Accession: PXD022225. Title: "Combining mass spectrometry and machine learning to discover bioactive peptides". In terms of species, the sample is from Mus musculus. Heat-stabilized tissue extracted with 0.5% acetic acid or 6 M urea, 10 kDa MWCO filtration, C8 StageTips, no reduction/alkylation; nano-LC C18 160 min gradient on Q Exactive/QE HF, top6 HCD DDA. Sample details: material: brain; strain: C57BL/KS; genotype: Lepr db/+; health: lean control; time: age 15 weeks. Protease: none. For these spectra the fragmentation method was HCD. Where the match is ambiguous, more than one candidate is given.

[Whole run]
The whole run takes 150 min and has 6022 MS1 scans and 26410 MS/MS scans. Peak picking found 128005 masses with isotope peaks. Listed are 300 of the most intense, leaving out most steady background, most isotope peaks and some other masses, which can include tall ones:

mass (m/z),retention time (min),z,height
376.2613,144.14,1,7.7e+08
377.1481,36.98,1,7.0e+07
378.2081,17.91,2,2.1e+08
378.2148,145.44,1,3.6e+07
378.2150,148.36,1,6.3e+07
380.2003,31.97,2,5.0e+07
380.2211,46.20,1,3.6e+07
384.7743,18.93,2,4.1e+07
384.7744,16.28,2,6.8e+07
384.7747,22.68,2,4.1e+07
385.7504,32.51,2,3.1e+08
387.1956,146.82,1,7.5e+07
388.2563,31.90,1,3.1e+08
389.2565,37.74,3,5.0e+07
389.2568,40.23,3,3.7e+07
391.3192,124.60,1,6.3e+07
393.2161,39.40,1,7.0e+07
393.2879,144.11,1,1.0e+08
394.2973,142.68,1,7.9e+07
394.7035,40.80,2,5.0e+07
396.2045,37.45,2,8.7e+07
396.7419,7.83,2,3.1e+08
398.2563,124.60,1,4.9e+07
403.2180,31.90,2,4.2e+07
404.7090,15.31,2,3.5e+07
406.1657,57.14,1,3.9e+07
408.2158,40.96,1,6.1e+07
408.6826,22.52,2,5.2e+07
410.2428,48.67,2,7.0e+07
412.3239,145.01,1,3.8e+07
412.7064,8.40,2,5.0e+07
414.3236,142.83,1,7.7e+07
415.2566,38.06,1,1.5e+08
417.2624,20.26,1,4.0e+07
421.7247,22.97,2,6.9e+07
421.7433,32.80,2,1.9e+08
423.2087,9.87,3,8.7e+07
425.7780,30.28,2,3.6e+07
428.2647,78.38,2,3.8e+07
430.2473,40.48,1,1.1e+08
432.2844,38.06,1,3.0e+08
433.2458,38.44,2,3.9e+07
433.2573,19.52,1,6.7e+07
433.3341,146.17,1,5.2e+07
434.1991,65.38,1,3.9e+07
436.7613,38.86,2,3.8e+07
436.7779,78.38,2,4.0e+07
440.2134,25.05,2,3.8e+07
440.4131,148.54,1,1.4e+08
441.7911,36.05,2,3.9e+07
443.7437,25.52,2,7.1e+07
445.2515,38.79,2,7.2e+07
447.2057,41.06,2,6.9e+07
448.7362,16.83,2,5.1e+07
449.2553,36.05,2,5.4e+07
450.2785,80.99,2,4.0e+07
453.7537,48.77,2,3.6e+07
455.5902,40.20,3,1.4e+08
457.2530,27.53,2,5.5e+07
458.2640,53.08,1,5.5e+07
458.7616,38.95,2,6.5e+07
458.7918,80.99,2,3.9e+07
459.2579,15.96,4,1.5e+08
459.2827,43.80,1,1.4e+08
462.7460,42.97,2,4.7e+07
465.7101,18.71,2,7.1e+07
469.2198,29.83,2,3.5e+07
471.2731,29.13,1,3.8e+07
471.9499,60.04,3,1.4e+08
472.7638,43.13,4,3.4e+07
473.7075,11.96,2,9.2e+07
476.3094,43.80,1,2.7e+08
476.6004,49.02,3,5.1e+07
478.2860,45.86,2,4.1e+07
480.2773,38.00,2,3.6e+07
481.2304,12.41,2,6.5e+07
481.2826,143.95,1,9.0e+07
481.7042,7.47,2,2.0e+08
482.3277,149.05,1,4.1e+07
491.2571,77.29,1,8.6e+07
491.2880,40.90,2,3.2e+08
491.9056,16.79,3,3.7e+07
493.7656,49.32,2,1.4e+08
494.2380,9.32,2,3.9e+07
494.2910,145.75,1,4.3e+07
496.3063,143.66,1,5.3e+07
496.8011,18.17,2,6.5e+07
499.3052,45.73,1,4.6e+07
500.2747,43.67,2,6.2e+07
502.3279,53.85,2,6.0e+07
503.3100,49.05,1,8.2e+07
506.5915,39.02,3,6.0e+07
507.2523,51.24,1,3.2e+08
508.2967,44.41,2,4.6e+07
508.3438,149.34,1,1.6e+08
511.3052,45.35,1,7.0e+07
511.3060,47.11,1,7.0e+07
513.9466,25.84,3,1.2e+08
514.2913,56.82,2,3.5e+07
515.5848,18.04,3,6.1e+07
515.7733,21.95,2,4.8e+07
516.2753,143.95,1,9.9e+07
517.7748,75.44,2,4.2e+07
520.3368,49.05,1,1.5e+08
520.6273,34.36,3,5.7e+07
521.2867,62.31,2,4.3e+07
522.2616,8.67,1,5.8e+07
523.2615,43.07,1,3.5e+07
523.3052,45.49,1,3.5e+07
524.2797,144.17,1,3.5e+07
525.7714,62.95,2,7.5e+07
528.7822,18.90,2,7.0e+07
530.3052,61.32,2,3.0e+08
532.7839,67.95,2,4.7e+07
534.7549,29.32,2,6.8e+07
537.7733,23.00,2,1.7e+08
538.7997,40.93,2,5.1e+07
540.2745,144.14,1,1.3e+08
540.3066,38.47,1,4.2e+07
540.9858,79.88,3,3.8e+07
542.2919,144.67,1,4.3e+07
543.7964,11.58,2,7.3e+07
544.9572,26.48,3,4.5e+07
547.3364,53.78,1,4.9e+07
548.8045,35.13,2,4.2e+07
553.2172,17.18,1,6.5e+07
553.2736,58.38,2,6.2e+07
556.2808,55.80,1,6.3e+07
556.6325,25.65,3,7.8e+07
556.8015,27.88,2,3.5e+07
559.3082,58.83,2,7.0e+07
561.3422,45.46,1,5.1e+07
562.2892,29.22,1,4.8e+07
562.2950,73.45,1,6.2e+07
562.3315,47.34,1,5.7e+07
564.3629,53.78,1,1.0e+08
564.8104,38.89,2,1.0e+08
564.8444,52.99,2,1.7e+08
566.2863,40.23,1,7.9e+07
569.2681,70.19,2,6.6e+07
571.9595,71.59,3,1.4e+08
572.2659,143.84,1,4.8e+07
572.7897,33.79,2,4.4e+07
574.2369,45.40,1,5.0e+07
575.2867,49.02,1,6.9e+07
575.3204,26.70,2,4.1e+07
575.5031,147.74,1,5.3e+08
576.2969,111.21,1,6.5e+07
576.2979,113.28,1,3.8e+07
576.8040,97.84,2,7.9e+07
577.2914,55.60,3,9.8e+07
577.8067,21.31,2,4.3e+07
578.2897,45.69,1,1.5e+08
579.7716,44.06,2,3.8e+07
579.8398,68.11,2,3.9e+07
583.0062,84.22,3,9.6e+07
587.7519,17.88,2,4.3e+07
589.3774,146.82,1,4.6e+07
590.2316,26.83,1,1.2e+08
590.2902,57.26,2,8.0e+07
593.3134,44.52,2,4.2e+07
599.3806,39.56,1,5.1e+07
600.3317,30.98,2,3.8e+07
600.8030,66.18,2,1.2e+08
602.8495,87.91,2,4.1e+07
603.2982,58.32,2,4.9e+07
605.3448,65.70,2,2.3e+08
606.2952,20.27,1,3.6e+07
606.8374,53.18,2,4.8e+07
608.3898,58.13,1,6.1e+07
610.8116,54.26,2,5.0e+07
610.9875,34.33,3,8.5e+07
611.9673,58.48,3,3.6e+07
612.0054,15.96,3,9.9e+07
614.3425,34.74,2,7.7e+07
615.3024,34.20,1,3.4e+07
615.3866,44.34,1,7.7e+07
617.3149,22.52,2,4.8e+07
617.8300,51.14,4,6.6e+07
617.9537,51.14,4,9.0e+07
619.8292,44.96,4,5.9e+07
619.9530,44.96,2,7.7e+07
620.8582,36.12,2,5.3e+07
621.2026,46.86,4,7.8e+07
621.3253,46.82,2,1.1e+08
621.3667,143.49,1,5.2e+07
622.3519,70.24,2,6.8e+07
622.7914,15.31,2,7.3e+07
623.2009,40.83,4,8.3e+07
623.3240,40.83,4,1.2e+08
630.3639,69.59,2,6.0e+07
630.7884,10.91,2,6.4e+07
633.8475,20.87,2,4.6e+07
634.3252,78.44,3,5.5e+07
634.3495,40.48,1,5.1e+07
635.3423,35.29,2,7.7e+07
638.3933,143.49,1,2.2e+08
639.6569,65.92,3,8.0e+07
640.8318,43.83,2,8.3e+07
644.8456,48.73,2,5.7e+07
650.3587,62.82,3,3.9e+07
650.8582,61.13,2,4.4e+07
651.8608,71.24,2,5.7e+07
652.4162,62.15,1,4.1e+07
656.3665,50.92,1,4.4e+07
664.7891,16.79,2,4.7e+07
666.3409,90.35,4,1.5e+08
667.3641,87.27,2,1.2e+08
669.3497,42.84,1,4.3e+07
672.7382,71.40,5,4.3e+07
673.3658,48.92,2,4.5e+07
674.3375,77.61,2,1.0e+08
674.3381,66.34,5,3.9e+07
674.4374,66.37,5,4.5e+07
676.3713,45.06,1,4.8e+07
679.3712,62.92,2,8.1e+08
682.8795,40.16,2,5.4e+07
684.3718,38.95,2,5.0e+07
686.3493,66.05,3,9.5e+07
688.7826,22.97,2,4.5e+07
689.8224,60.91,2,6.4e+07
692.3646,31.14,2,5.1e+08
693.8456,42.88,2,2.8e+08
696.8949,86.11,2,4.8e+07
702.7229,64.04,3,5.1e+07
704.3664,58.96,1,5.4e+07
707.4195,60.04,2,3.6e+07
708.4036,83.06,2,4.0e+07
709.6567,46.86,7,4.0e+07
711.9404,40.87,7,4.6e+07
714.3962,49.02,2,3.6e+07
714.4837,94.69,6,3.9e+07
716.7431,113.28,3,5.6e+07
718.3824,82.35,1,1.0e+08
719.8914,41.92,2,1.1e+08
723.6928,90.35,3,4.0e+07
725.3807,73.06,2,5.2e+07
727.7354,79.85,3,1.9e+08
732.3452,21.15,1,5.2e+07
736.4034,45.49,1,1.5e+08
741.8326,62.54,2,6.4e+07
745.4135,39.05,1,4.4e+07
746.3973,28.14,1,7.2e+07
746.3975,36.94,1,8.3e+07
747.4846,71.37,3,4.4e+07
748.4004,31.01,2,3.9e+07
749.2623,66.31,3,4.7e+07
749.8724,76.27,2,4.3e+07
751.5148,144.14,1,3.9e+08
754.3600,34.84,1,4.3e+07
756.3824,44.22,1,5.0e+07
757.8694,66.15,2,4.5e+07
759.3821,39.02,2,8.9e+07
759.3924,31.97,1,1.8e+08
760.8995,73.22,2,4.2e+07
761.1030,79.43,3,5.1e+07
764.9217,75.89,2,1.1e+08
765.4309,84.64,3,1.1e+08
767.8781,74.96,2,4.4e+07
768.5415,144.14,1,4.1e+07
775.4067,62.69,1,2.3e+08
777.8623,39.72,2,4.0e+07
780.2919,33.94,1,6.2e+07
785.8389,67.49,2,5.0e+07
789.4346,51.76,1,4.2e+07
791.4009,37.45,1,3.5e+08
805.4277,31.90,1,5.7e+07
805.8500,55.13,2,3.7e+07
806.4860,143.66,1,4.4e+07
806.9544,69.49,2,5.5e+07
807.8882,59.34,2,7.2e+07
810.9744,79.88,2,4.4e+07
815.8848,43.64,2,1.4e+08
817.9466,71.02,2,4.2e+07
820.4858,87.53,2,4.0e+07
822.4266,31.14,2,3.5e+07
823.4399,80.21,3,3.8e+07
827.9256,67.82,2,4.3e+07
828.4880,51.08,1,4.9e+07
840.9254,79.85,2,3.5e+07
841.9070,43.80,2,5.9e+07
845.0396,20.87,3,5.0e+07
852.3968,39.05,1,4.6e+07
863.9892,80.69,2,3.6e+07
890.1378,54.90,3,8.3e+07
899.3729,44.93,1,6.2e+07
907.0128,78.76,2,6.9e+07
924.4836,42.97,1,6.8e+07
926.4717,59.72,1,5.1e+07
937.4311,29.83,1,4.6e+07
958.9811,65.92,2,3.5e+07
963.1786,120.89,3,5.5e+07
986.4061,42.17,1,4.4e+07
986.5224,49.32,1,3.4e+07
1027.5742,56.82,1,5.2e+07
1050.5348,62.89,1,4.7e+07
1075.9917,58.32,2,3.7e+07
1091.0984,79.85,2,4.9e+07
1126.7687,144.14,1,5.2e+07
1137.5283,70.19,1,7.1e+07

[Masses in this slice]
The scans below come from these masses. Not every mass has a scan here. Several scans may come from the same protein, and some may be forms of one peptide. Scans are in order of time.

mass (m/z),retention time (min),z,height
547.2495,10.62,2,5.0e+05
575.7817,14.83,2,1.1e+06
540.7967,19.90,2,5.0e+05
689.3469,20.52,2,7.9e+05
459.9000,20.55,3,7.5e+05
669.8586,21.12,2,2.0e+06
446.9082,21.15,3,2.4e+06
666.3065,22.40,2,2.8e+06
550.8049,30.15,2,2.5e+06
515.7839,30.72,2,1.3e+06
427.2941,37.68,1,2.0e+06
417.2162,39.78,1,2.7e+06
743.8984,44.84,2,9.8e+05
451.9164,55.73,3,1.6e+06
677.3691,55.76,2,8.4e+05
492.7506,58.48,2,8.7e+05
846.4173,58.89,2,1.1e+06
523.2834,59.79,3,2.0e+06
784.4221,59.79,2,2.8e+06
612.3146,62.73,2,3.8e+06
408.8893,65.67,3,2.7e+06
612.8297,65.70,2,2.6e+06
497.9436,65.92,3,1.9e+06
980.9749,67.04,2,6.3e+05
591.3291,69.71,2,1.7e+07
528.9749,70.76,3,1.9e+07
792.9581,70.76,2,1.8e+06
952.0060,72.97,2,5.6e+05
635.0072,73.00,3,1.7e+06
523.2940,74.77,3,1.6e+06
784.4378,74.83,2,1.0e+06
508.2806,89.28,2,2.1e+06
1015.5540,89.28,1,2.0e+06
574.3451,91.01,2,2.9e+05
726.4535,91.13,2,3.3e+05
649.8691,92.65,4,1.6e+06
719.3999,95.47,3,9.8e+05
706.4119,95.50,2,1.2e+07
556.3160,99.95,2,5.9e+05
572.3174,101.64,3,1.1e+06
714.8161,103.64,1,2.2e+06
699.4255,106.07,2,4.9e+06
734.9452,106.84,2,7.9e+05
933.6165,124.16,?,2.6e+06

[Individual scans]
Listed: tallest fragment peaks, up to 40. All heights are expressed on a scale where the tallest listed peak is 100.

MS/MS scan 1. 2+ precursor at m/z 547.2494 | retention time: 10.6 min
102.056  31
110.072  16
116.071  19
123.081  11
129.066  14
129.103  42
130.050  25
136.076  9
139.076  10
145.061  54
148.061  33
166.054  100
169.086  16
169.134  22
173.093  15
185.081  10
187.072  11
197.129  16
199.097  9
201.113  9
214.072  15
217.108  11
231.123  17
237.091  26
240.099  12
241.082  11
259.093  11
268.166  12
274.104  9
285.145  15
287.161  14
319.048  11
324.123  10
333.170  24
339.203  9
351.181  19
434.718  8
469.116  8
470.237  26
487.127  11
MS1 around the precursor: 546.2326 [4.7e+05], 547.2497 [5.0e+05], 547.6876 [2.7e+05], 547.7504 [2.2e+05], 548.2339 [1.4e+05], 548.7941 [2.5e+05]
Ranked matches:
  PVAATNSESAM(+15.99) (99%)
Peaks accounted for:
| m/z | ion |
|---|---|
| 102.06 | imm(E) |
| 166.05 | y1 |
| 169.13 | a2 |
| 173.09 | y2-CH4SO |
| 197.13 | b2 |
| 237.09 | y2 |
| 268.17 | b3 |
| 324.12 | y3 |
| 339.20 | b4 |

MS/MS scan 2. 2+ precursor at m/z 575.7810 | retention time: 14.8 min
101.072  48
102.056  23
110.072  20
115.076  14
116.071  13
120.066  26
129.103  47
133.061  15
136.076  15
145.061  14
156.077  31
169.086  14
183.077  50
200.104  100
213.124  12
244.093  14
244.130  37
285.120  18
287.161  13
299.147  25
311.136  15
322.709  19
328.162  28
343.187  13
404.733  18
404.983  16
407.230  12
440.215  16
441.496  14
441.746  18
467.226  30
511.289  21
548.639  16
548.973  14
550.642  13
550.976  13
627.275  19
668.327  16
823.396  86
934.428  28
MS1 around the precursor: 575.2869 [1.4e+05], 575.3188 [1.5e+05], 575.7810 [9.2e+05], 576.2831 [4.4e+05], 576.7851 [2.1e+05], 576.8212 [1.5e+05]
Ranked matches:
  AQQPVNEVEH (99%)
Peaks accounted for:
| m/z | ion |
|---|---|
| 101.07 | imm(Q) |
| 102.06 | imm(E) |
| 110.07 | imm(H) |
| 156.08 | y1 |
| 183.08 | b2-NH3 |
| 200.10 | b2 |
| 244.09 | internal-NE |
| 285.12 | y2 |
| 311.14 | b3-NH3 |
| 328.16 | b3 |
| 440.22 | internal-PVNE |
| 467.23 | y8-H2O^2 |
| 627.28 | y5 |
| 668.33 | internal-PVNEVE |
| 823.40 | y7 |
| 934.43 | y8-NH3 |

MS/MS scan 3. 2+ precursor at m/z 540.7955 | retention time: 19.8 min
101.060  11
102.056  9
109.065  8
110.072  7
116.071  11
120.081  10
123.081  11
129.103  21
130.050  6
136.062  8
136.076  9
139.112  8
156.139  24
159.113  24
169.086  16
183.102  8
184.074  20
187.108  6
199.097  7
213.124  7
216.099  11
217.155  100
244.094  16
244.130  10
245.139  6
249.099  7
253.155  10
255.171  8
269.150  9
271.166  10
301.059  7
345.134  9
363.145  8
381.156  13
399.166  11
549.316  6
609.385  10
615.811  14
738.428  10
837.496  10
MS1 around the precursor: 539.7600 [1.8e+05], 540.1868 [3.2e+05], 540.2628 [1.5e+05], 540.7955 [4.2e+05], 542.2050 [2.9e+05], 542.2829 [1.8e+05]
Ranked matches:
  NEVEHRIIA (75%)
  something unlisted (25%)
Peaks accounted for:
| m/z | ion |
|---|---|
| 102.06 | imm(E) |
| 110.07 | imm(H) |
| 216.10 | a2 |
| 244.09 | b2 |
| 609.39 | y5 |
| 738.43 | y6 |
| 837.50 | y7 |

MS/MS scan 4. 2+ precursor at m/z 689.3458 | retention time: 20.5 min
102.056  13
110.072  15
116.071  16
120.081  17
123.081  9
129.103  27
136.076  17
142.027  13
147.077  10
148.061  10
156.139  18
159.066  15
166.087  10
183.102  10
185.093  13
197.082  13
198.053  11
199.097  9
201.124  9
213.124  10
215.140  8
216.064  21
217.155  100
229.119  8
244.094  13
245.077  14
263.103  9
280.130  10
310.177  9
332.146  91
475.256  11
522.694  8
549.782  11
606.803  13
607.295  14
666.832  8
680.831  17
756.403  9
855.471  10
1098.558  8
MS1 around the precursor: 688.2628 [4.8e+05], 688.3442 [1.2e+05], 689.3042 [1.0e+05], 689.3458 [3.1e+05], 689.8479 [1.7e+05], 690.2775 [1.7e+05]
Ranked matches:
  VDRQKEVNENF (90%)
Peaks accounted for:
| m/z | ion |
|---|---|
| 102.06 | imm(E) |
| 120.08 | imm(F) |
| 166.09 | y1 |
| 263.10 | y2-NH3 |
| 280.13 | y2 |
| 549.78 | b9^2 |
| 606.80 | b10^2 |
| 680.83 | p-NH3^2 |
| 756.40 | b6 |
| 855.47 | b7 |
| 1098.56 | b9 |

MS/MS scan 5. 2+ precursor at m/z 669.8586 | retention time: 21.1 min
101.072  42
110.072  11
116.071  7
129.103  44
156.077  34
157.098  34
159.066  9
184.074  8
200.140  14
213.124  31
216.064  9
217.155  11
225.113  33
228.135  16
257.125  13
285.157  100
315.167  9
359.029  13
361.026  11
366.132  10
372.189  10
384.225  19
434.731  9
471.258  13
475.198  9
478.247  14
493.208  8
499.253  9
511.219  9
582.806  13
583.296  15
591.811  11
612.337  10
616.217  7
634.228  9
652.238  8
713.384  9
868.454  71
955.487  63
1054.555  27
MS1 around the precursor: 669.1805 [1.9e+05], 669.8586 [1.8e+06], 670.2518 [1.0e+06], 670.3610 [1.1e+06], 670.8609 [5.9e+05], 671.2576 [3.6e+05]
Ranked matches:
  GVQVSPSGEKITH (99%)
Peaks accounted for:
| m/z | ion |
|---|---|
| 101.07 | imm(Q) |
| 110.07 | imm(H) |
| 129.10 | a2 |
| 156.08 | y1 |
| 157.10 | b2 |
| 200.14 | internal-VQ-CO |
| 228.14 | internal-VQ |
| 257.13 | y2 |
| 285.16 | b3 |
| 315.17 | internal-QVS |
| 384.23 | b4 |
| 434.73 | y8^2 |
| 471.26 | b5 |
| 478.25 | y9^2 |
| 499.25 | internal-PSGEK |
| 582.81 | y11-H2O^2 |
| 583.30 | y11-NH3^2 |
| 591.81 | y11^2 |
| 612.34 | internal-PSGEKI |
| 868.45 | y8 |
| 955.49 | y9 |
| 1054.56 | y10 |

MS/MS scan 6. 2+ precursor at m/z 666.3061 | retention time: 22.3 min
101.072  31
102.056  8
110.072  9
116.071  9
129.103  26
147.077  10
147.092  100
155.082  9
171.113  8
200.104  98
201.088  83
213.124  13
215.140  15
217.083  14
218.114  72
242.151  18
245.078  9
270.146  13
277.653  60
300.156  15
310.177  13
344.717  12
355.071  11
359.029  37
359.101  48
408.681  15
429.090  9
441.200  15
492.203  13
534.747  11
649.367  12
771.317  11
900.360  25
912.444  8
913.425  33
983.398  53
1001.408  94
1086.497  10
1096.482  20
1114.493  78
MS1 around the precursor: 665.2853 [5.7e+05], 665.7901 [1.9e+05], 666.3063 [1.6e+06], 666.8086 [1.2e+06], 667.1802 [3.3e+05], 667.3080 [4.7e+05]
Ranked matches:
  KGPEEDDETIQA (90%)
Peaks accounted for:
| m/z | ion |
|---|---|
| 101.07 | imm(Q) |
| 102.06 | imm(E) |
| 200.10 | y2-H2O |
| 201.09 | y2-NH3 |
| 218.11 | y2 |
| 492.20 | b9-H2O^2 |
| 771.32 | b7 |
| 900.36 | b8 |
| 983.40 | b9-H2O |
| 1001.41 | b9 |
| 1086.50 | a10 |
| 1096.48 | b10-H2O |
| 1114.49 | b10 |

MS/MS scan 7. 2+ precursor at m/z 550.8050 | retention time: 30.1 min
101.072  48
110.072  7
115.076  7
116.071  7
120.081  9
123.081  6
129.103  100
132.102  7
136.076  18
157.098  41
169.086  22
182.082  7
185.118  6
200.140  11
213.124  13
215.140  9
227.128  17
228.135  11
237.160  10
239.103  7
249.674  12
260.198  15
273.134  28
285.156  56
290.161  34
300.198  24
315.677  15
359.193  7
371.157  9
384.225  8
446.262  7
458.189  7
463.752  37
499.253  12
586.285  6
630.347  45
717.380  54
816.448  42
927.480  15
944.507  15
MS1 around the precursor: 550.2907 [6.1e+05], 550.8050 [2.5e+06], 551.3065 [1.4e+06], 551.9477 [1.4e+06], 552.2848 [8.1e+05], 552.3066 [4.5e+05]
Against scan 5, this peptide measures about 238.11 Da lighter. Shared peaks include scan 5's b2, b3 and b4. Shifted by that mass, divided by the ion's charge: scan 5's y8 to 630.35 (y6 here), y8^2 to 315.68 (y6^2 here), y9 to 717.38 (y7 here), y9^2 to 359.19 (y7^2 here), y10 to 816.45 (y8 here).
Ranked matches:
  GVQVSPSGEKI (99%)
Peaks accounted for:
| m/z | ion |
|---|---|
| 101.07 | imm(Q) |
| 129.10 | a2 |
| 132.10 | y1 |
| 157.10 | b2 |
| 200.14 | internal-VQ-CO |
| 228.14 | internal-VQ |
| 260.20 | y2 |
| 285.16 | b3 |
| 315.68 | y6^2 |
| 359.19 | y7^2 |
| 371.16 | internal-PSGE |
| 384.23 | b4 |
| 446.26 | y4 |
| 463.75 | y9-H2O^2 |
| 499.25 | internal-PSGEK |
| 630.35 | y6 |
| 717.38 | y7 |
| 816.45 | y8 |
| 927.48 | y9-NH3 |
| 944.51 | y9 |

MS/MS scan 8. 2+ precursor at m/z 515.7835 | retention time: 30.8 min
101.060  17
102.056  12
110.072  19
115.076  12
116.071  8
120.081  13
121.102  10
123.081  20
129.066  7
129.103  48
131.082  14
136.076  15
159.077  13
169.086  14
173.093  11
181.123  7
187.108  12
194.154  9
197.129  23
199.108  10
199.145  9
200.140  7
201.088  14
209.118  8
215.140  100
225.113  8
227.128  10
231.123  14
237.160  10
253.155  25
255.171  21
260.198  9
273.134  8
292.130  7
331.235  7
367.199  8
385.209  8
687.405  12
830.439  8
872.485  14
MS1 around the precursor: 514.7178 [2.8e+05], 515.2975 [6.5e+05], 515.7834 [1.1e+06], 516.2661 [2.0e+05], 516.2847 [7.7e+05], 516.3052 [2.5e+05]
Ranked matches:
  ASGQDLQAKL (90%)
Peaks accounted for:
| m/z | ion |
|---|---|
| 131.08 | a2 |
| 159.08 | b2 |
| 260.20 | y2 |
| 331.24 | y3 |
| 687.41 | y6 |
| 872.49 | y8 |

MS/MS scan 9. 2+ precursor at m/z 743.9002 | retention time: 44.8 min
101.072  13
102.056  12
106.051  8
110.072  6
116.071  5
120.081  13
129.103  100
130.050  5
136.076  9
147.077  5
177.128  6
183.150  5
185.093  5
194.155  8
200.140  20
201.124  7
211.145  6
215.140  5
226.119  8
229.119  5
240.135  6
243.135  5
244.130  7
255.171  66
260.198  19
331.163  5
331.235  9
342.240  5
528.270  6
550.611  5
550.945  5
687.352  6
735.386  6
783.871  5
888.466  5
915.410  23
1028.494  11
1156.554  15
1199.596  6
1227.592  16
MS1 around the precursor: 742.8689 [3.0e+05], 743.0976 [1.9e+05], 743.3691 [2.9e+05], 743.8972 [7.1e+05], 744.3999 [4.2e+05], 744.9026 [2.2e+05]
Ranked matches:
  RNWASGQDLQAKL (90%)
Peaks accounted for:
| m/z | ion |
|---|---|
| 101.07 | imm(Q) |
| 260.20 | y2 |
| 331.24 | y3 |
| 528.27 | b4 |
| 735.39 | p-NH3^2 |
| 915.41 | b8 |
| 1028.49 | b9 |
| 1156.55 | b10 |
| 1199.60 | a11 |
| 1227.59 | b11 |

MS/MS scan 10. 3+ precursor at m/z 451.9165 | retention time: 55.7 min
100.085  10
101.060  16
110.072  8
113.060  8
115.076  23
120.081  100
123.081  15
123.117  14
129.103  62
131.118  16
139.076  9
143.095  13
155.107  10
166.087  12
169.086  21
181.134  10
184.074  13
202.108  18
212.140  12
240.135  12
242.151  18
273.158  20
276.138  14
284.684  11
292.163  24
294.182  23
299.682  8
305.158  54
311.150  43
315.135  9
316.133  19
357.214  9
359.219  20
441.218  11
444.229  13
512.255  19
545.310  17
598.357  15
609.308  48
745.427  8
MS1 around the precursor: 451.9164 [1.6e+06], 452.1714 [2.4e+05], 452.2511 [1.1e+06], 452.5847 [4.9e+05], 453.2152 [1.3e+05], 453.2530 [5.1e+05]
Ranked matches:
  LQKLDFPAM(+15.99)KF (99%)
Peaks accounted for:
| m/z | ion |
|---|---|
| 120.08 | imm(F) |
| 166.09 | y1 |
| 242.15 | b2 |
| 273.16 | y5-CH4SO^2 |
| 294.18 | y2 |
| 299.68 | b5^2 |
| 305.16 | y5^2 |
| 316.13 | internal-PAM(+15.99) |
| 357.21 | internal-KLD |
| 441.22 | y3 |
| 444.23 | internal-PAM(+15.99)K |
| 512.26 | y4 |
| 545.31 | y5-CH4SO |
| 598.36 | b5 |
| 609.31 | y5 |
| 745.43 | b6 |

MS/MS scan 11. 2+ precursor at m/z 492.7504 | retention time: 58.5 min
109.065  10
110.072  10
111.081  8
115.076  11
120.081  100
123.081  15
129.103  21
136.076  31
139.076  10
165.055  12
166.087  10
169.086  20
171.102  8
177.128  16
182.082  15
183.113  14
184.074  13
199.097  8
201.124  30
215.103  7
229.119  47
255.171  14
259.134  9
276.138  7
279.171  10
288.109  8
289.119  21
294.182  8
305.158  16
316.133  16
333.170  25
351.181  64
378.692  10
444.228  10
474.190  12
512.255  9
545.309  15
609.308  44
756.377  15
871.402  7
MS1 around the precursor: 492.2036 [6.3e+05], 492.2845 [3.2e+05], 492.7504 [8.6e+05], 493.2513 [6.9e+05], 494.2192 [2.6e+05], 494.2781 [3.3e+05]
Compared with scan 10, the neutral mass is about 369.24 Da lighter. Recurring here: that scan's y1, y2, y4, y5 and y5^2. Moved by the same mass: scan 10's b5 to 229.12 (b2 here).
Ranked matches:
  LDFPAM(+15.99)KF (99%)
Peaks accounted for:
| m/z | ion |
|---|---|
| 120.08 | imm(F) |
| 166.09 | y1 |
| 201.12 | a2 |
| 229.12 | b2 |
| 276.14 | internal-M(+15.99)K |
| 294.18 | y2 |
| 305.16 | y5^2 |
| 316.13 | internal-PAM(+15.99) |
| 378.69 | y6^2 |
| 444.23 | internal-PAM(+15.99)K |
| 512.26 | y4 |
| 545.31 | y5-CH4SO |
| 609.31 | y5 |
| 756.38 | y6 |
| 871.40 | y7 |

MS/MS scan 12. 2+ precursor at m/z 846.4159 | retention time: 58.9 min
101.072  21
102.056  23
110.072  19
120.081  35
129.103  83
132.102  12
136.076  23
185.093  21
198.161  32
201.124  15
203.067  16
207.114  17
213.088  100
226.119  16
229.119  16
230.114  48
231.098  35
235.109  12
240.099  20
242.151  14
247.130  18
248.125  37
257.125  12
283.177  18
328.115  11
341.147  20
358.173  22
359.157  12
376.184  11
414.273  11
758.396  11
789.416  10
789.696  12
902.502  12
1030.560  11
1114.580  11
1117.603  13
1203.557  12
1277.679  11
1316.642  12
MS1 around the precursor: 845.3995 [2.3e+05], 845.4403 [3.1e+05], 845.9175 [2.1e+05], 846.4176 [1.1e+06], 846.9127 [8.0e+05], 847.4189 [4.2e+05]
Ranked matches:
  SDPDPSTKDFLLQQT (90%)
Peaks accounted for:
| m/z | ion |
|---|---|
| 101.07 | imm(Q) |
| 102.06 | y1-H2O |
| 120.08 | imm(F) |
| 203.07 | b2 |
| 230.11 | y2-H2O |
| 231.10 | y2-NH3 |
| 248.13 | y2 |
| 328.12 | internal-DPD |
| 358.17 | y3-H2O |
| 359.16 | y3-NH3 |
| 376.18 | y3 |
| 1203.56 | b11 |
| 1277.68 | y11 |
| 1316.64 | b12 |

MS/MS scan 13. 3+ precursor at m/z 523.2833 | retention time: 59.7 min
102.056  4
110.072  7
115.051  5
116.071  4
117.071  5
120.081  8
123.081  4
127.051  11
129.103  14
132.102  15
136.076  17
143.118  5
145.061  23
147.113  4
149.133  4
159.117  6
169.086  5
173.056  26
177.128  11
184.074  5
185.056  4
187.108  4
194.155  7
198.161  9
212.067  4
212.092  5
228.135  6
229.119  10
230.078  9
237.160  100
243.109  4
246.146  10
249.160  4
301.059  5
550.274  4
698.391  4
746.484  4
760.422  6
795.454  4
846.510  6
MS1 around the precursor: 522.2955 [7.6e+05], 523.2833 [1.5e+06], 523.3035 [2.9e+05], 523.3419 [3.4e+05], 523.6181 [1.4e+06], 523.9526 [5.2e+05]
Ranked matches:
  DGGGGALGHPKVYINL (90%)
Peaks accounted for:
| m/z | ion |
|---|---|
| 110.07 | imm(H) |
| 132.10 | y1 |
| 136.08 | imm(Y) |
| 145.06 | a2 |
| 173.06 | b2 |
| 212.07 | b3-H2O |
| 228.14 | y2-H2O |
| 229.12 | y2-NH3 |
| 230.08 | b3 |
| 243.11 | internal-GGGA |
| 246.15 | y2 |
| 698.39 | y14^2 |
| 846.51 | y7 |

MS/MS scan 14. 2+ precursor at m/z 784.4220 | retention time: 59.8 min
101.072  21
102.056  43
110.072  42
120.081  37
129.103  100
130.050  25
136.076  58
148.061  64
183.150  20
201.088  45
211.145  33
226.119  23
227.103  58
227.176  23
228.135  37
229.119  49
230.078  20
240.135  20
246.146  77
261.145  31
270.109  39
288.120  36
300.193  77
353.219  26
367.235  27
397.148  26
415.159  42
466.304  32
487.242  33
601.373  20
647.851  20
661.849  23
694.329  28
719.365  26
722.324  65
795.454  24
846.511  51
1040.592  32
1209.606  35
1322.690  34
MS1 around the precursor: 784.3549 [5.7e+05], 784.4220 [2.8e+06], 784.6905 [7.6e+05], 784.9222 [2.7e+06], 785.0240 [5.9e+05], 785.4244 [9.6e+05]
Same neutral mass as scan 13, in a different charge state and at about the same time. Recurring here: scan 13's b3, y2 and y7.
Ranked matches:
  DGGGGALGHPKVYINL (90%)
Peaks accounted for:
| m/z | ion |
|---|---|
| 110.07 | imm(H) |
| 136.08 | imm(Y) |
| 228.14 | y2-H2O |
| 229.12 | y2-NH3 |
| 230.08 | b3 |
| 246.15 | y2 |
| 397.15 | b6-H2O |
| 415.16 | b6 |
| 601.37 | internal-PKVYI |
| 661.85 | b14^2 |
| 694.33 | a9 |
| 722.32 | b9 |
| 846.51 | y7 |
| 1040.59 | y9 |
| 1209.61 | b13 |
| 1322.69 | b14 |

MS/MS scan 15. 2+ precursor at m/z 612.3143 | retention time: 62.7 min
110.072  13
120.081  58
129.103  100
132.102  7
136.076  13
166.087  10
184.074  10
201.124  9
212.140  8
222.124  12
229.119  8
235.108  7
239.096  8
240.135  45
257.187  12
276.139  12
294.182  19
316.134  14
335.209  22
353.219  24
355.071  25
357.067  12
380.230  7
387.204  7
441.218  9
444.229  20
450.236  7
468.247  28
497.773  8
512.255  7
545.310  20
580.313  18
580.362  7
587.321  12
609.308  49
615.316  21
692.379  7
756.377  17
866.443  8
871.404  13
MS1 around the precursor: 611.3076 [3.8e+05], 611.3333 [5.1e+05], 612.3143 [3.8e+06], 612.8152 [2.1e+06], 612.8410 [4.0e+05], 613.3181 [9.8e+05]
Against scan 10, the neutral mass is about 130.11 Da lighter. The peaks in common include scan 10's y1, y2, y3, y4 and y5. Moved by the same mass: scan 10's b5 to 468.25 (b4 here), b6 to 615.32 (b5 here).
Ranked matches:
  (-17.03)-QKLDFPAM(+15.99)KF (99%)
Peaks accounted for:
| m/z | ion |
|---|---|
| 120.08 | imm(F) |
| 166.09 | y1 |
| 201.12 | internal-LD-CO |
| 212.14 | a2 |
| 222.12 | b2-H2O |
| 229.12 | internal-LD |
| 240.14 | b2 |
| 276.14 | internal-M(+15.99)K |
| 294.18 | y2 |
| 316.13 | internal-PAM(+15.99) |
| 335.21 | b3-H2O |
| 353.22 | b3 |
| 441.22 | y3 |
| 444.23 | internal-PAM(+15.99)K |
| 450.24 | b4-H2O |
| 468.25 | b4 |
| 512.26 | y4 |
| 545.31 | y5-CH4SO |
| 580.31 | p-CH4SO^2 |
| 587.32 | a5 |
| 609.31 | y5 |
| 615.32 | b5 |
| 692.38 | y6-CH4SO |
| 756.38 | y6 |
| 866.44 | b8-CH4SO |
| 871.40 | y7 |

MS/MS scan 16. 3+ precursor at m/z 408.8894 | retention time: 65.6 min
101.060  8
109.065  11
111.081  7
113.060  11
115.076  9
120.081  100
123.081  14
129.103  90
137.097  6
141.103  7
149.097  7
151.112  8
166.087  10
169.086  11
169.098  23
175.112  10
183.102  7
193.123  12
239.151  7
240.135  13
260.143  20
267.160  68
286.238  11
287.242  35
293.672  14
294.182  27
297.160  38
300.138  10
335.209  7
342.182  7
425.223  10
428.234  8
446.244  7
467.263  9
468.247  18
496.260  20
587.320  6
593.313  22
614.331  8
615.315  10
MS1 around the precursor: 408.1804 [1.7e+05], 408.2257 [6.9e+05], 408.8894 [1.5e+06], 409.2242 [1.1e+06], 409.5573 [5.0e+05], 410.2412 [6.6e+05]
Ranked matches:
  QKLDFPAMKF (99%)
Peaks accounted for:
| m/z | ion |
|---|---|
| 120.08 | imm(F) |
| 141.10 | internal-PA-CO |
| 166.09 | y1 |
| 169.10 | internal-PA |
| 239.15 | b2-H2O |
| 240.14 | b2-NH3 |
| 260.14 | internal-MK |
| 294.18 | y2 |
| 297.16 | y5^2 |
| 300.14 | internal-PAM |
| 425.22 | y3 |
| 428.23 | internal-PAMK |
| 467.26 | b4-H2O |
| 468.25 | b4-NH3 |
| 496.26 | y4 |
| 593.31 | y5 |
| 614.33 | b5-H2O |
| 615.32 | b5-NH3 |

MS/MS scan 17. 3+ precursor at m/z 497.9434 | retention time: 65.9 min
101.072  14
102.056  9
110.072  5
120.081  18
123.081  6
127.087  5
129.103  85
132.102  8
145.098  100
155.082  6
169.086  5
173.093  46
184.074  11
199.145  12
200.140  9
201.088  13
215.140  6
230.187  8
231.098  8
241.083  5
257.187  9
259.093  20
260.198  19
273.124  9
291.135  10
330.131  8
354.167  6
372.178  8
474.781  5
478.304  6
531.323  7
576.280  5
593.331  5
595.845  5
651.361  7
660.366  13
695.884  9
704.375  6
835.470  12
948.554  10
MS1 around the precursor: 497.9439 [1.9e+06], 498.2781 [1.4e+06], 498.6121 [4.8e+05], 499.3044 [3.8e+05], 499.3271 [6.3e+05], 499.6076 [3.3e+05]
Ranked matches:
  TAEELLNKDFAKL (99%)
Peaks accounted for:
| m/z | ion |
|---|---|
| 102.06 | imm(E) |
| 120.08 | imm(F) |
| 132.10 | y1 |
| 145.10 | a2 |
| 155.08 | b2-H2O |
| 173.09 | b2 |
| 200.14 | internal-AK |
| 201.09 | internal-AE |
| 231.10 | internal-EE-CO |
| 241.08 | internal-EE-H2O |
| 259.09 | internal-EE |
| 260.20 | y2 |
| 330.13 | internal-AEE |
| 354.17 | internal-EEL-H2O |
| 372.18 | internal-EEL |
| 474.78 | y8^2 |
| 478.30 | y4 |
| 531.32 | y9^2 |
| 593.33 | y5 |
| 595.85 | y10^2 |
| 651.36 | y11-H2O^2 |
| 660.37 | y11^2 |
| 695.88 | y12^2 |
| 835.47 | y7 |
| 948.55 | y8 |

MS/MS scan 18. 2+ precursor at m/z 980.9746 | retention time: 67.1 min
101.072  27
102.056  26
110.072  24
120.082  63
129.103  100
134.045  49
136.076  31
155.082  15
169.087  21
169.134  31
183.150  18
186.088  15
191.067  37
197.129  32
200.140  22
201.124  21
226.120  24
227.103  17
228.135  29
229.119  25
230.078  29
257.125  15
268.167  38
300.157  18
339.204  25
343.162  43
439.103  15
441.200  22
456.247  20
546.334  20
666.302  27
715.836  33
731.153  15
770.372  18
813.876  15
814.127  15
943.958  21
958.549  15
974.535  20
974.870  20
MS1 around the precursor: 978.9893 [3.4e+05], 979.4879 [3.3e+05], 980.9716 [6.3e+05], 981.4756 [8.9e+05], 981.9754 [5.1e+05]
Relative to scan 1, the neutral mass is about 867.45 Da heavier. The peaks in common include that scan's b2, b3 and b4.
Ranked matches:
  PVAATNSESAM(+15.99)QQVLDNLG (60%)
  something unlisted (40%)
Peaks accounted for:
| m/z | ion |
|---|---|
| 101.07 | imm(Q) |
| 102.06 | imm(E) |
| 169.13 | a2 |
| 197.13 | b2 |
| 268.17 | b3 |
| 339.20 | b4 |
| 770.37 | b8 |

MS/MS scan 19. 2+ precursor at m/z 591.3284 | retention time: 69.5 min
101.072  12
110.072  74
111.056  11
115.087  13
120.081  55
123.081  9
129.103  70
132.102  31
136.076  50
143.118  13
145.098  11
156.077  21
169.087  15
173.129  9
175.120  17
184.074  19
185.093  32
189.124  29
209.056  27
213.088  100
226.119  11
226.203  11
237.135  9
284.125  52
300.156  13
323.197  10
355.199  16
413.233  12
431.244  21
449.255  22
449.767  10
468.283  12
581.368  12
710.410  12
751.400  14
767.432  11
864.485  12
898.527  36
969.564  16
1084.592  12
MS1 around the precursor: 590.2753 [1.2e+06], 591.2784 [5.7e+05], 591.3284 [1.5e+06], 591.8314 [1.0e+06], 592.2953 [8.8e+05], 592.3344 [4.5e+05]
Ranked matches:
  PDAPEKLIEGL (99%)
Peaks accounted for:
| m/z | ion |
|---|---|
| 132.10 | y1 |
| 185.09 | a2 |
| 189.12 | y2 |
| 213.09 | b2 |
| 284.13 | b3 |
| 300.16 | y3-H2O |
| 355.20 | internal-PEK |
| 449.77 | y8^2 |
| 468.28 | internal-PEKL |
| 581.37 | internal-PEKLI |
| 710.41 | internal-PEKLIE |
| 751.40 | b7 |
| 864.49 | b8 |
| 898.53 | y8 |
| 969.56 | y9 |
| 1084.59 | y10 |

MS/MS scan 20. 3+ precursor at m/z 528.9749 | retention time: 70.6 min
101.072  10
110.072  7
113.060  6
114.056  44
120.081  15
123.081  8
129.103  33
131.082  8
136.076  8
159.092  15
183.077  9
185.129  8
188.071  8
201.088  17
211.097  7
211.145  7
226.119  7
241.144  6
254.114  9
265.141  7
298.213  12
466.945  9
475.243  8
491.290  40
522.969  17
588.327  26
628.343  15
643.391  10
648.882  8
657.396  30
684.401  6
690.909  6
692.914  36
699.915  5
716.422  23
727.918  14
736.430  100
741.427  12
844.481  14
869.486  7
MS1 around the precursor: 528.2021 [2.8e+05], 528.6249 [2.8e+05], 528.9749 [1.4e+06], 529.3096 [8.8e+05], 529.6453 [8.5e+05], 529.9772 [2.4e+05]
Ranked matches:
  (+42.01)-ASATRVIQKLRNW (99%)
Peaks accounted for:
| m/z | ion |
|---|---|
| 101.07 | imm(Q) |
| 114.06 | b1 |
| 159.09 | imm(W) |
| 183.08 | b2-H2O |
| 201.09 | b2 |
| 254.11 | b3-H2O |
| 265.14 | b5^2 |
| 475.24 | y3 |
| 491.29 | y12^3 |
| 522.97 | p-H2O^3 |
| 588.33 | y4 |
| 628.34 | b6 |
| 648.88 | y10-NH3^2 |
| 657.40 | y10^2 |
| 684.40 | y11-NH3^2 |
| 690.91 | b12^2 |
| 692.91 | y11^2 |
| 716.42 | y5 |
| 727.92 | y12-NH3^2 |
| 736.43 | y12^2 |
| 741.43 | b7 |
| 844.48 | y6 |
| 869.49 | b8 |

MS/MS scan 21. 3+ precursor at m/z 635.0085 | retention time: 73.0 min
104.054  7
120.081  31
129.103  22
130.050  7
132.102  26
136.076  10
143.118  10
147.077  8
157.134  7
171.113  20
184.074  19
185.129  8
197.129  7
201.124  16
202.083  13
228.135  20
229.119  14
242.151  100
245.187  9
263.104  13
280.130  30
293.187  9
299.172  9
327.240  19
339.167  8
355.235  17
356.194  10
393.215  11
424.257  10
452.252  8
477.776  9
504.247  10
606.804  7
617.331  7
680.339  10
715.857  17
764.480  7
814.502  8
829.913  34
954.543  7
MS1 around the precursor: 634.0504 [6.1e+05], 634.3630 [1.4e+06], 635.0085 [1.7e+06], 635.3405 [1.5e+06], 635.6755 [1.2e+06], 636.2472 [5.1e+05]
Ranked matches:
  VDRQKEVNENFAIDLI (90%)
Peaks accounted for:
| m/z | ion |
|---|---|
| 120.08 | imm(F) |
| 132.10 | y1 |
| 245.19 | y2 |
| 606.80 | b10^2 |
| 680.34 | b11^2 |
| 715.86 | b12^2 |
| 829.91 | b14^2 |

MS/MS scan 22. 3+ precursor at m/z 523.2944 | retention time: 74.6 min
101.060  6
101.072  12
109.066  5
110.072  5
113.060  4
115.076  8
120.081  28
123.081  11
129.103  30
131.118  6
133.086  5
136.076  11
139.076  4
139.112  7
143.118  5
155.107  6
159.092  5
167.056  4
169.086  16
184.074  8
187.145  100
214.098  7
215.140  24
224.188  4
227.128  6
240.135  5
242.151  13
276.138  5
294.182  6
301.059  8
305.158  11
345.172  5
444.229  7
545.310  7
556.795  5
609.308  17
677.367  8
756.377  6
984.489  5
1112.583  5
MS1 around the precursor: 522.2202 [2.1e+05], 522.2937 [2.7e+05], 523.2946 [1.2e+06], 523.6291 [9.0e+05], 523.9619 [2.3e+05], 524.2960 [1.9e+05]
Against scan 10, the neutral mass is about 214.13 Da heavier. The peaks in common include that scan's y2, y5 and y5^2.
Ranked matches:
  TLLQKLDFPAM(+15.99)KF (99%)
Peaks accounted for:
| m/z | ion |
|---|---|
| 101.07 | imm(Q) |
| 120.08 | imm(F) |
| 187.15 | a2 |
| 215.14 | b2 |
| 242.15 | internal-LQ |
| 276.14 | internal-M(+15.99)K |
| 294.18 | y2 |
| 305.16 | y5^2 |
| 444.23 | internal-PAM(+15.99)K |
| 545.31 | y5-CH4SO |
| 556.80 | y9^2 |
| 609.31 | y5 |
| 677.37 | y11^2 |
| 756.38 | y6 |
| 984.49 | y8 |
| 1112.58 | y9 |

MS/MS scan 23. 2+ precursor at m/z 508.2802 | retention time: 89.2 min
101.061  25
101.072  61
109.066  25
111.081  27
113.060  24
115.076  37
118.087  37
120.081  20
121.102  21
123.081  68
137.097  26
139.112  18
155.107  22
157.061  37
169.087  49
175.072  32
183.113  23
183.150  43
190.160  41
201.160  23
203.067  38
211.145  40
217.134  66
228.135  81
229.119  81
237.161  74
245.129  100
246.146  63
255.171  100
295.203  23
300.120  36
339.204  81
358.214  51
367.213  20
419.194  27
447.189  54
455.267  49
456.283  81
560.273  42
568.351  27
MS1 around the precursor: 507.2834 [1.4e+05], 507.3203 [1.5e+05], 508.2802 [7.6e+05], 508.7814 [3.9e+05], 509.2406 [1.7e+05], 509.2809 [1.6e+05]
Ranked matches:
  SDPFIPLQV (99%)
Peaks accounted for:
| m/z | ion |
|---|---|
| 101.07 | imm(Q) |
| 118.09 | y1 |
| 120.08 | imm(F) |
| 175.07 | a2 |
| 203.07 | b2 |
| 228.14 | y2-H2O |
| 229.12 | y2-NH3 |
| 246.15 | y2 |
| 300.12 | b3 |
| 339.20 | internal-PLQ |
| 358.21 | internal-PFI |
| 419.19 | a4 |
| 447.19 | b4 |
| 455.27 | internal-PFIP |
| 456.28 | y4 |
| 560.27 | b5 |
| 568.35 | internal-PFIPL |

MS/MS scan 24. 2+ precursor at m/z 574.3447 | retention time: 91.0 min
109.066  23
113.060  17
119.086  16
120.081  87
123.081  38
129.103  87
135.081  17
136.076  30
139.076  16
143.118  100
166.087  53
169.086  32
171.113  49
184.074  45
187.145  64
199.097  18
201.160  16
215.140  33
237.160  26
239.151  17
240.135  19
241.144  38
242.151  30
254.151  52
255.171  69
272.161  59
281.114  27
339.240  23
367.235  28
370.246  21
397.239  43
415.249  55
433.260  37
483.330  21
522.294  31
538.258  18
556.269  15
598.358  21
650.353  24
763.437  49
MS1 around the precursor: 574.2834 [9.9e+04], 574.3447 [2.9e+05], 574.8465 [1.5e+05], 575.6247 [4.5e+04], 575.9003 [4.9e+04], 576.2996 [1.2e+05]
Ranked matches:
  GLTLLQKLDF (99%)
Peaks accounted for:
| m/z | ion |
|---|---|
| 120.08 | imm(F) |
| 143.12 | a2 |
| 166.09 | y1 |
| 171.11 | b2 |
| 254.15 | b3-H2O |
| 272.16 | b3 |
| 281.11 | y2 |
| 367.24 | b4-H2O |
| 370.25 | internal-LQK |
| 483.33 | internal-LLQK |
| 522.29 | y4 |
| 650.35 | y5 |
| 763.44 | y6 |

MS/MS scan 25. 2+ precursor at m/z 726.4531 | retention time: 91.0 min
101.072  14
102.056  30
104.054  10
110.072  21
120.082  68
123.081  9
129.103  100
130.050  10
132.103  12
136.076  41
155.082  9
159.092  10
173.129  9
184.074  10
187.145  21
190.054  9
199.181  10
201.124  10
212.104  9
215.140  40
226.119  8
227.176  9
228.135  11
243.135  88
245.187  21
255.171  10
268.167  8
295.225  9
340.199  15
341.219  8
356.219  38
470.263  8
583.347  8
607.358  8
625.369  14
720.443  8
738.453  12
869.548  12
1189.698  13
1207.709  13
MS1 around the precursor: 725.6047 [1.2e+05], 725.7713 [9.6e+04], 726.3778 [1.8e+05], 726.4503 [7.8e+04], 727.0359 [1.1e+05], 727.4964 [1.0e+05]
Ranked matches:
  IEILNPNKIATII (90%)
Peaks accounted for:
| m/z | ion |
|---|---|
| 102.06 | imm(E) |
| 132.10 | y1 |
| 215.14 | a2 |
| 227.18 | y2-H2O |
| 243.14 | b2 |
| 245.19 | y2 |
| 340.20 | internal-PNK |
| 341.22 | internal-ILN |
| 356.22 | b3 |
| 470.26 | internal-EILN |
| 583.35 | b5 |
| 625.37 | internal-PNKIAT |
| 869.55 | y8 |
| 1189.70 | b11-H2O |
| 1207.71 | b11 |

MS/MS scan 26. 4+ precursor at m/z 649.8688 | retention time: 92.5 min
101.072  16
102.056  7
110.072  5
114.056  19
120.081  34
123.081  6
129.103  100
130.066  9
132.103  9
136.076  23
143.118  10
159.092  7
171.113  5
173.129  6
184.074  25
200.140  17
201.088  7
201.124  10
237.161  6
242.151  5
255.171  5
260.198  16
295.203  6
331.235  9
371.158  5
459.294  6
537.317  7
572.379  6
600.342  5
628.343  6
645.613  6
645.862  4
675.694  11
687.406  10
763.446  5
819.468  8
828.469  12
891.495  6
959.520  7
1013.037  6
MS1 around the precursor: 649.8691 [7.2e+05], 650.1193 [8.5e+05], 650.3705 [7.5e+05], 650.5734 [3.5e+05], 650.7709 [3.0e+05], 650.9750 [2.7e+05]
Compared with scan 20, this peptide measures about 1011.54 Da heavier. The peaks in common include scan 20's b1, b2 and b6. Shifted by that mass, divided by the ion's charge: scan 20's y12^3 to 828.47 (y22^3 here).
Ranked matches:
  (+42.01)-ASATRVIQKLRNWASGQDLQAKL (99%)
Peaks accounted for:
| m/z | ion |
|---|---|
| 101.07 | imm(Q) |
| 114.06 | b1 |
| 132.10 | y1 |
| 159.09 | imm(W) |
| 201.09 | b2 |
| 260.20 | y2 |
| 331.24 | y3 |
| 459.29 | y4 |
| 572.38 | y5 |
| 628.34 | b6 |
| 645.61 | p-NH3^4 |
| 645.86 | p-NH3^4 iso1 |
| 675.69 | b18^3 |
| 687.41 | y6 |
| 819.47 | b14^2 |
| 828.47 | y22^3 |
| 891.50 | b16^2 |
| 959.52 | y9 |
| 1013.04 | b18^2 |

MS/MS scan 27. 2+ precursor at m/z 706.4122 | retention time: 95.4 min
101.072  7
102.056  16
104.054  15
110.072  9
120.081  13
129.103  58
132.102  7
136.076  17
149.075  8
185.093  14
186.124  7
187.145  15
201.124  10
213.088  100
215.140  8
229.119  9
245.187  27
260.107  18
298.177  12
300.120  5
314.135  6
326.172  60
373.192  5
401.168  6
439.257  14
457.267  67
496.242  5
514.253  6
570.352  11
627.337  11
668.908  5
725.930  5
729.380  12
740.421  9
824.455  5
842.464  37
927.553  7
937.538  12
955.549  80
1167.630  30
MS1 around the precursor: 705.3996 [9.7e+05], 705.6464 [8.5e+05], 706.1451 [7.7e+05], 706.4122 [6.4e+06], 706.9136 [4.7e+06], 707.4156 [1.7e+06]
Ranked matches:
  KSPDTSLLLPDLL (90%)
Peaks accounted for:
| m/z | ion |
|---|---|
| 132.10 | y1 |
| 245.19 | y2 |
| 300.12 | internal-SPD |
| 314.14 | internal-PDT |
| 326.17 | internal-LPD |
| 401.17 | internal-SPDT |
| 439.26 | y4-H2O |
| 457.27 | y4 |
| 514.25 | internal-PDTSL |
| 570.35 | y5 |
| 627.34 | internal-PDTSLL |
| 729.38 | b7 |
| 824.46 | b8-H2O |
| 842.46 | b8 |
| 927.55 | a9 |
| 937.54 | b9-H2O |
| 955.55 | b9 |
| 1167.63 | b11 |

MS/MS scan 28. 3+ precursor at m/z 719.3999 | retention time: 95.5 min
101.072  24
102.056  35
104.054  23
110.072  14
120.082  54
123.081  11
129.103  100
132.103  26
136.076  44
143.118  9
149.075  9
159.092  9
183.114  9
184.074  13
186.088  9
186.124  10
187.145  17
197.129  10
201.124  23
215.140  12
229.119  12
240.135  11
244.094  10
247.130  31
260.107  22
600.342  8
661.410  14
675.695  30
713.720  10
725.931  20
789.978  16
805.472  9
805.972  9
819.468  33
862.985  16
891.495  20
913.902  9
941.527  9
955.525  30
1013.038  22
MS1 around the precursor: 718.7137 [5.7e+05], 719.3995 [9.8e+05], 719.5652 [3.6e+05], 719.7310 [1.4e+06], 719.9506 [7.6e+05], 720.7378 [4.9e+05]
Compared with scan 26, this peptide measures about 440.27 Da lighter. Recurring here: scan 26's b14^2, b16^2, b18^2 and y1.
Ranked matches:
  (+42.01)-ASATRVIQKLRNWASGQDL (90%)
Peaks accounted for:
| m/z | ion |
|---|---|
| 101.07 | imm(Q) |
| 132.10 | y1 |
| 159.09 | imm(W) |
| 229.12 | y2-H2O |
| 247.13 | y2 |
| 713.72 | p-NH3^3 |
| 819.47 | b14^2 |
| 862.99 | b15^2 |
| 891.50 | b16^2 |
| 955.53 | b17^2 |
| 1013.04 | b18^2 |

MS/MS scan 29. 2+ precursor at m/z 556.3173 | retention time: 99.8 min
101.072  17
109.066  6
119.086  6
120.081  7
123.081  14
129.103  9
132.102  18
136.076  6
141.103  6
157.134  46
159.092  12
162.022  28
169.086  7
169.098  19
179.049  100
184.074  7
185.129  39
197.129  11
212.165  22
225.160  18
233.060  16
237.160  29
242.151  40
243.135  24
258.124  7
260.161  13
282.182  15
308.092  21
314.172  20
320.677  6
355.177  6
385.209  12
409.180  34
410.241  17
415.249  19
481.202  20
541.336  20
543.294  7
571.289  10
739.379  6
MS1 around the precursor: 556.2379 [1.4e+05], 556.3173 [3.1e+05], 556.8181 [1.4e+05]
Ranked matches:
  ALEAWPALQI (99%)
Peaks accounted for:
| m/z | ion |
|---|---|
| 101.07 | imm(Q) |
| 132.10 | y1 |
| 157.13 | a2 |
| 159.09 | imm(W) |
| 185.13 | b2 |
| 242.15 | y2-H2O |
| 243.14 | y2-NH3 |
| 260.16 | y2 |
| 282.18 | internal-PAL |
| 314.17 | b3 |
| 355.18 | internal-AWP |
| 385.21 | b4 |
| 410.24 | internal-PALQ |
| 541.34 | y5 |
| 543.29 | a5 |
| 571.29 | b5 |
| 739.38 | b7 |

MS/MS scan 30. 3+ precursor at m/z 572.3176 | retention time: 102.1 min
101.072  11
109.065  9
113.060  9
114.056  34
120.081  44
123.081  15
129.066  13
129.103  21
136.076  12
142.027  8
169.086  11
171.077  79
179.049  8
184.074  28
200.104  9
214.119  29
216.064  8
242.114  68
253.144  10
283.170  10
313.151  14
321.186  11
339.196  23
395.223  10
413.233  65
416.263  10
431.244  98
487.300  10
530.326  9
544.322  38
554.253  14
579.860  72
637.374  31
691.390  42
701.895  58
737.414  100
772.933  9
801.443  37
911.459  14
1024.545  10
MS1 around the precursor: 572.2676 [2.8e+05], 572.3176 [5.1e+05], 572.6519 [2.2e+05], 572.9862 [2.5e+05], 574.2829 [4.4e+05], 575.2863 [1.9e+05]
Ranked matches:
  (+42.01)-AGAAEDVRVLFGAAVRA (99%)
Peaks accounted for:
| m/z | ion |
|---|---|
| 101.07 | internal-GA-CO |
| 114.06 | b1 |
| 120.08 | imm(F) |
| 129.07 | internal-GA |
| 171.08 | b2 |
| 200.10 | internal-GAA |
| 214.12 | a3 |
| 242.11 | b3 |
| 313.15 | b4 |
| 416.26 | y4 |
| 487.30 | y5 |
| 530.33 | y10^2 |
| 544.32 | y6 |
| 579.86 | y11^2 |
| 637.37 | y12^2 |
| 691.39 | y7 |
| 701.90 | y13^2 |
| 737.41 | y14^2 |
| 772.93 | y15^2 |
| 801.44 | y16^2 |
| 911.46 | b9 |
| 1024.55 | b10 |

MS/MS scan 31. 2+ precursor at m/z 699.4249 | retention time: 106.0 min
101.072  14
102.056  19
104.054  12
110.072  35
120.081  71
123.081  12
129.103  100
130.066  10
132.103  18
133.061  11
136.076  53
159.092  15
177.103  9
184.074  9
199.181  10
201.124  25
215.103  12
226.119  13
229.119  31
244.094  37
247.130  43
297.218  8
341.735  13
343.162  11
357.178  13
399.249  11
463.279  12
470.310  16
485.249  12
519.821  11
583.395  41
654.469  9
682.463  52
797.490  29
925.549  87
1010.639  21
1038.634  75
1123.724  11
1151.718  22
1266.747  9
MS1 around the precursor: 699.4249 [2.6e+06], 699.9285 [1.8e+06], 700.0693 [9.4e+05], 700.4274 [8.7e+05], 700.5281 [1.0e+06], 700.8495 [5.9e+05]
Ranked matches:
  RSLLLVDQLIDL (99%)
Peaks accounted for:
| m/z | ion |
|---|---|
| 101.07 | imm(Q) |
| 132.10 | y1 |
| 201.12 | internal-SL |
| 215.10 | internal-VD |
| 229.12 | y2-H2O |
| 244.09 | internal-DQ |
| 247.13 | y2 |
| 341.74 | b6^2 |
| 343.16 | internal-VDQ |
| 357.18 | internal-DQL |
| 399.25 | b7^2 |
| 463.28 | b8^2 |
| 470.31 | b4 |
| 519.82 | b9^2 |
| 583.40 | b5 |
| 654.47 | a6 |
| 682.46 | b6 |
| 797.49 | b7 |
| 925.55 | b8 |
| 1010.64 | a9 |
| 1038.63 | b9 |
| 1123.72 | a10 |
| 1151.72 | b10 |
| 1266.75 | b11 |

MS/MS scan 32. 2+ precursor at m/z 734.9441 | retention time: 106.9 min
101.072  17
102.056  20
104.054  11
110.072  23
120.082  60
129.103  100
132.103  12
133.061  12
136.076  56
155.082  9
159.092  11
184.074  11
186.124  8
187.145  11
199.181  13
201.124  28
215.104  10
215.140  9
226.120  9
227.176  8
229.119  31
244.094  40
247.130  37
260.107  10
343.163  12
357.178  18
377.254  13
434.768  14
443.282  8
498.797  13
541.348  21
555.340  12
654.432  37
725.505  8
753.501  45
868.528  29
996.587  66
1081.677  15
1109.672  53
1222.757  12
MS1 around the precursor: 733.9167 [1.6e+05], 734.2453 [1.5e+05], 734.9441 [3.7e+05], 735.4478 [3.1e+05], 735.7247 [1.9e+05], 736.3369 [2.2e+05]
Relative to scan 31, the neutral mass is about 71.04 Da heavier. Recurring here: scan 31's y1 and y2. Shifted by that mass, divided by the ion's charge: that scan's b4 to 541.35 (b5 here), b5 to 654.43 (b6 here), b6 to 753.50 (b7 here), b6^2 to 377.25 (b7^2 here), b7 to 868.53 (b8 here).
Ranked matches:
  ARSLLLVDQLIDL (99%)
Peaks accounted for:
| m/z | ion |
|---|---|
| 101.07 | imm(Q) |
| 132.10 | y1 |
| 199.18 | internal-LL-CO |
| 201.12 | internal-SL |
| 215.10 | internal-VD |
| 227.18 | internal-LL |
| 229.12 | y2-H2O |
| 244.09 | internal-DQ |
| 247.13 | y2 |
| 343.16 | internal-VDQ |
| 357.18 | internal-DQL |
| 377.25 | b7^2 |
| 434.77 | b8^2 |
| 498.80 | b9^2 |
| 541.35 | b5 |
| 555.34 | b10^2 |
| 654.43 | b6 |
| 725.51 | a7 |
| 753.50 | b7 |
| 868.53 | b8 |
| 996.59 | b9 |
| 1081.68 | a10 |
| 1109.67 | b10 |
| 1222.76 | b11 |

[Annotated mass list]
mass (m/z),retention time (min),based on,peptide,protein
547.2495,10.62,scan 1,PVAATNSESAM(+15.99),Mpp2
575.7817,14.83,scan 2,AQQPVNEVEH,Ndufs6
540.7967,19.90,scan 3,NEVEHRIIA (uncertain),"Ndufs6, if the peptide is right"
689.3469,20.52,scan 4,VDRQKEVNENF,Ndufs6
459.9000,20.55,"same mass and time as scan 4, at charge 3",VDRQKEVNENF,Ndufs6
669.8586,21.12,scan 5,GVQVSPSGEKITH,Ndufs6
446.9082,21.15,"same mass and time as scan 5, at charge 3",GVQVSPSGEKITH,Ndufs6
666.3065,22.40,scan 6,KGPEEDDETIQA,Ecsit
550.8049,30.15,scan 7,GVQVSPSGEKI,Ndufs6
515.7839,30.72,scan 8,ASGQDLQAKL,Ndufa7
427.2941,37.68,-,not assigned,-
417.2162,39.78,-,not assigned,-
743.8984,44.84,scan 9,RNWASGQDLQAKL,Ndufa7
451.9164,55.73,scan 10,LQKLDFPAM(+15.99)KF,Glo1
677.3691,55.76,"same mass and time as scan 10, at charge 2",LQKLDFPAM(+15.99)KF,Glo1
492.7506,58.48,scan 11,LDFPAM(+15.99)KF,Glo1
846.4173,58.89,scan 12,SDPDPSTKDFLLQQT,Glo1
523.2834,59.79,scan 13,DGGGGALGHPKVYINL,Ndufs6
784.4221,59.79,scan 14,DGGGGALGHPKVYINL,Ndufs6
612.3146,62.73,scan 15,(-17.03)-QKLDFPAM(+15.99)KF,Glo1
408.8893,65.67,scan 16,QKLDFPAMKF,Glo1
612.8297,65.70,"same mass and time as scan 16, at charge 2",QKLDFPAMKF,Glo1
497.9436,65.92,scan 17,TAEELLNKDFAKL,Aak1
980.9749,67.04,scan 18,PVAATNSESAM(+15.99)QQVLDNLG (uncertain),"Mpp2, if the peptide is right"
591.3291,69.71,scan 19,PDAPEKLIEGL,Aak1
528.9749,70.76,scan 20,(+42.01)-ASATRVIQKLRNW,Ndufa7
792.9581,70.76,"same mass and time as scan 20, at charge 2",(+42.01)-ASATRVIQKLRNW,Ndufa7
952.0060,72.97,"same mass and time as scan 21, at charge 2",VDRQKEVNENFAIDLI,Ndufs6
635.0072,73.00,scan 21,VDRQKEVNENFAIDLI,Ndufs6
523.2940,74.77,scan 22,TLLQKLDFPAM(+15.99)KF,Glo1
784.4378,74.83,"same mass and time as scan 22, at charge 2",TLLQKLDFPAM(+15.99)KF,Glo1
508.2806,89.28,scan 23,SDPFIPLQV,Aak1
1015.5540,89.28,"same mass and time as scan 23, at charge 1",SDPFIPLQV,Aak1
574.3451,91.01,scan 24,GLTLLQKLDF,Glo1
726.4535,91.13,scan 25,IEILNPNKIATII,Glo1
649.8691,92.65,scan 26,(+42.01)-ASATRVIQKLRNWASGQDLQAKL,Ndufa7
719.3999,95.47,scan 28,(+42.01)-ASATRVIQKLRNWASGQDL,Ndufa7
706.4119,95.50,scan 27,KSPDTSLLLPDLL,Aak1
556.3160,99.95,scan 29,ALEAWPALQI,Tsr2
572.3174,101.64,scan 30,(+42.01)-AGAAEDVRVLFGAAVRA,Tsr2
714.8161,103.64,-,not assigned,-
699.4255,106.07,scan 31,RSLLLVDQLIDL,Aak1
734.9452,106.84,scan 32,ARSLLLVDQLIDL,Aak1
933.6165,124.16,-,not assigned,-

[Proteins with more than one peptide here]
- Scans 2, 4, 5, 7, 13, 14 and 21: 6 peptides of NADH dehydrogenase [ubiquinone] iron-sulfur protein 6, mitochondrial (Ndufs6, P52503). These scans cover residues 21-33, 49-74 and 80-95 of its 116 residues. Scan 3 may belong here too.
- Scans 8, 9, 20, 26 and 28: 5 peptides of NADH dehydrogenase [ubiquinone] 1 alpha subcomplex subunit 7 (Ndufa7, Q9Z1P6). These scans cover residues 2-24 of its 113 residues.
- Scans 10, 11, 12, 15, 16, 22, 24 and 25: 7 peptides of Lactoylglutathione lyase (Glo1, Q9CPU0). These scans cover residues 21-35, 54-68 and 172-184 of its 184 residues.
- Scans 17, 19, 23, 27, 31 and 32: 6 peptides of AP2-associated protein kinase 1 (Aak1, Q3UHJ0). These scans cover residues 705-717, 774-806 and 947-959 of its 959 residues.
- Scans 29 and 30: 2 peptides of Pre-rRNA-processing protein TSR2 homolog (Tsr2, Q8C8T8). These scans cover residues 2-28 of its 191 residues.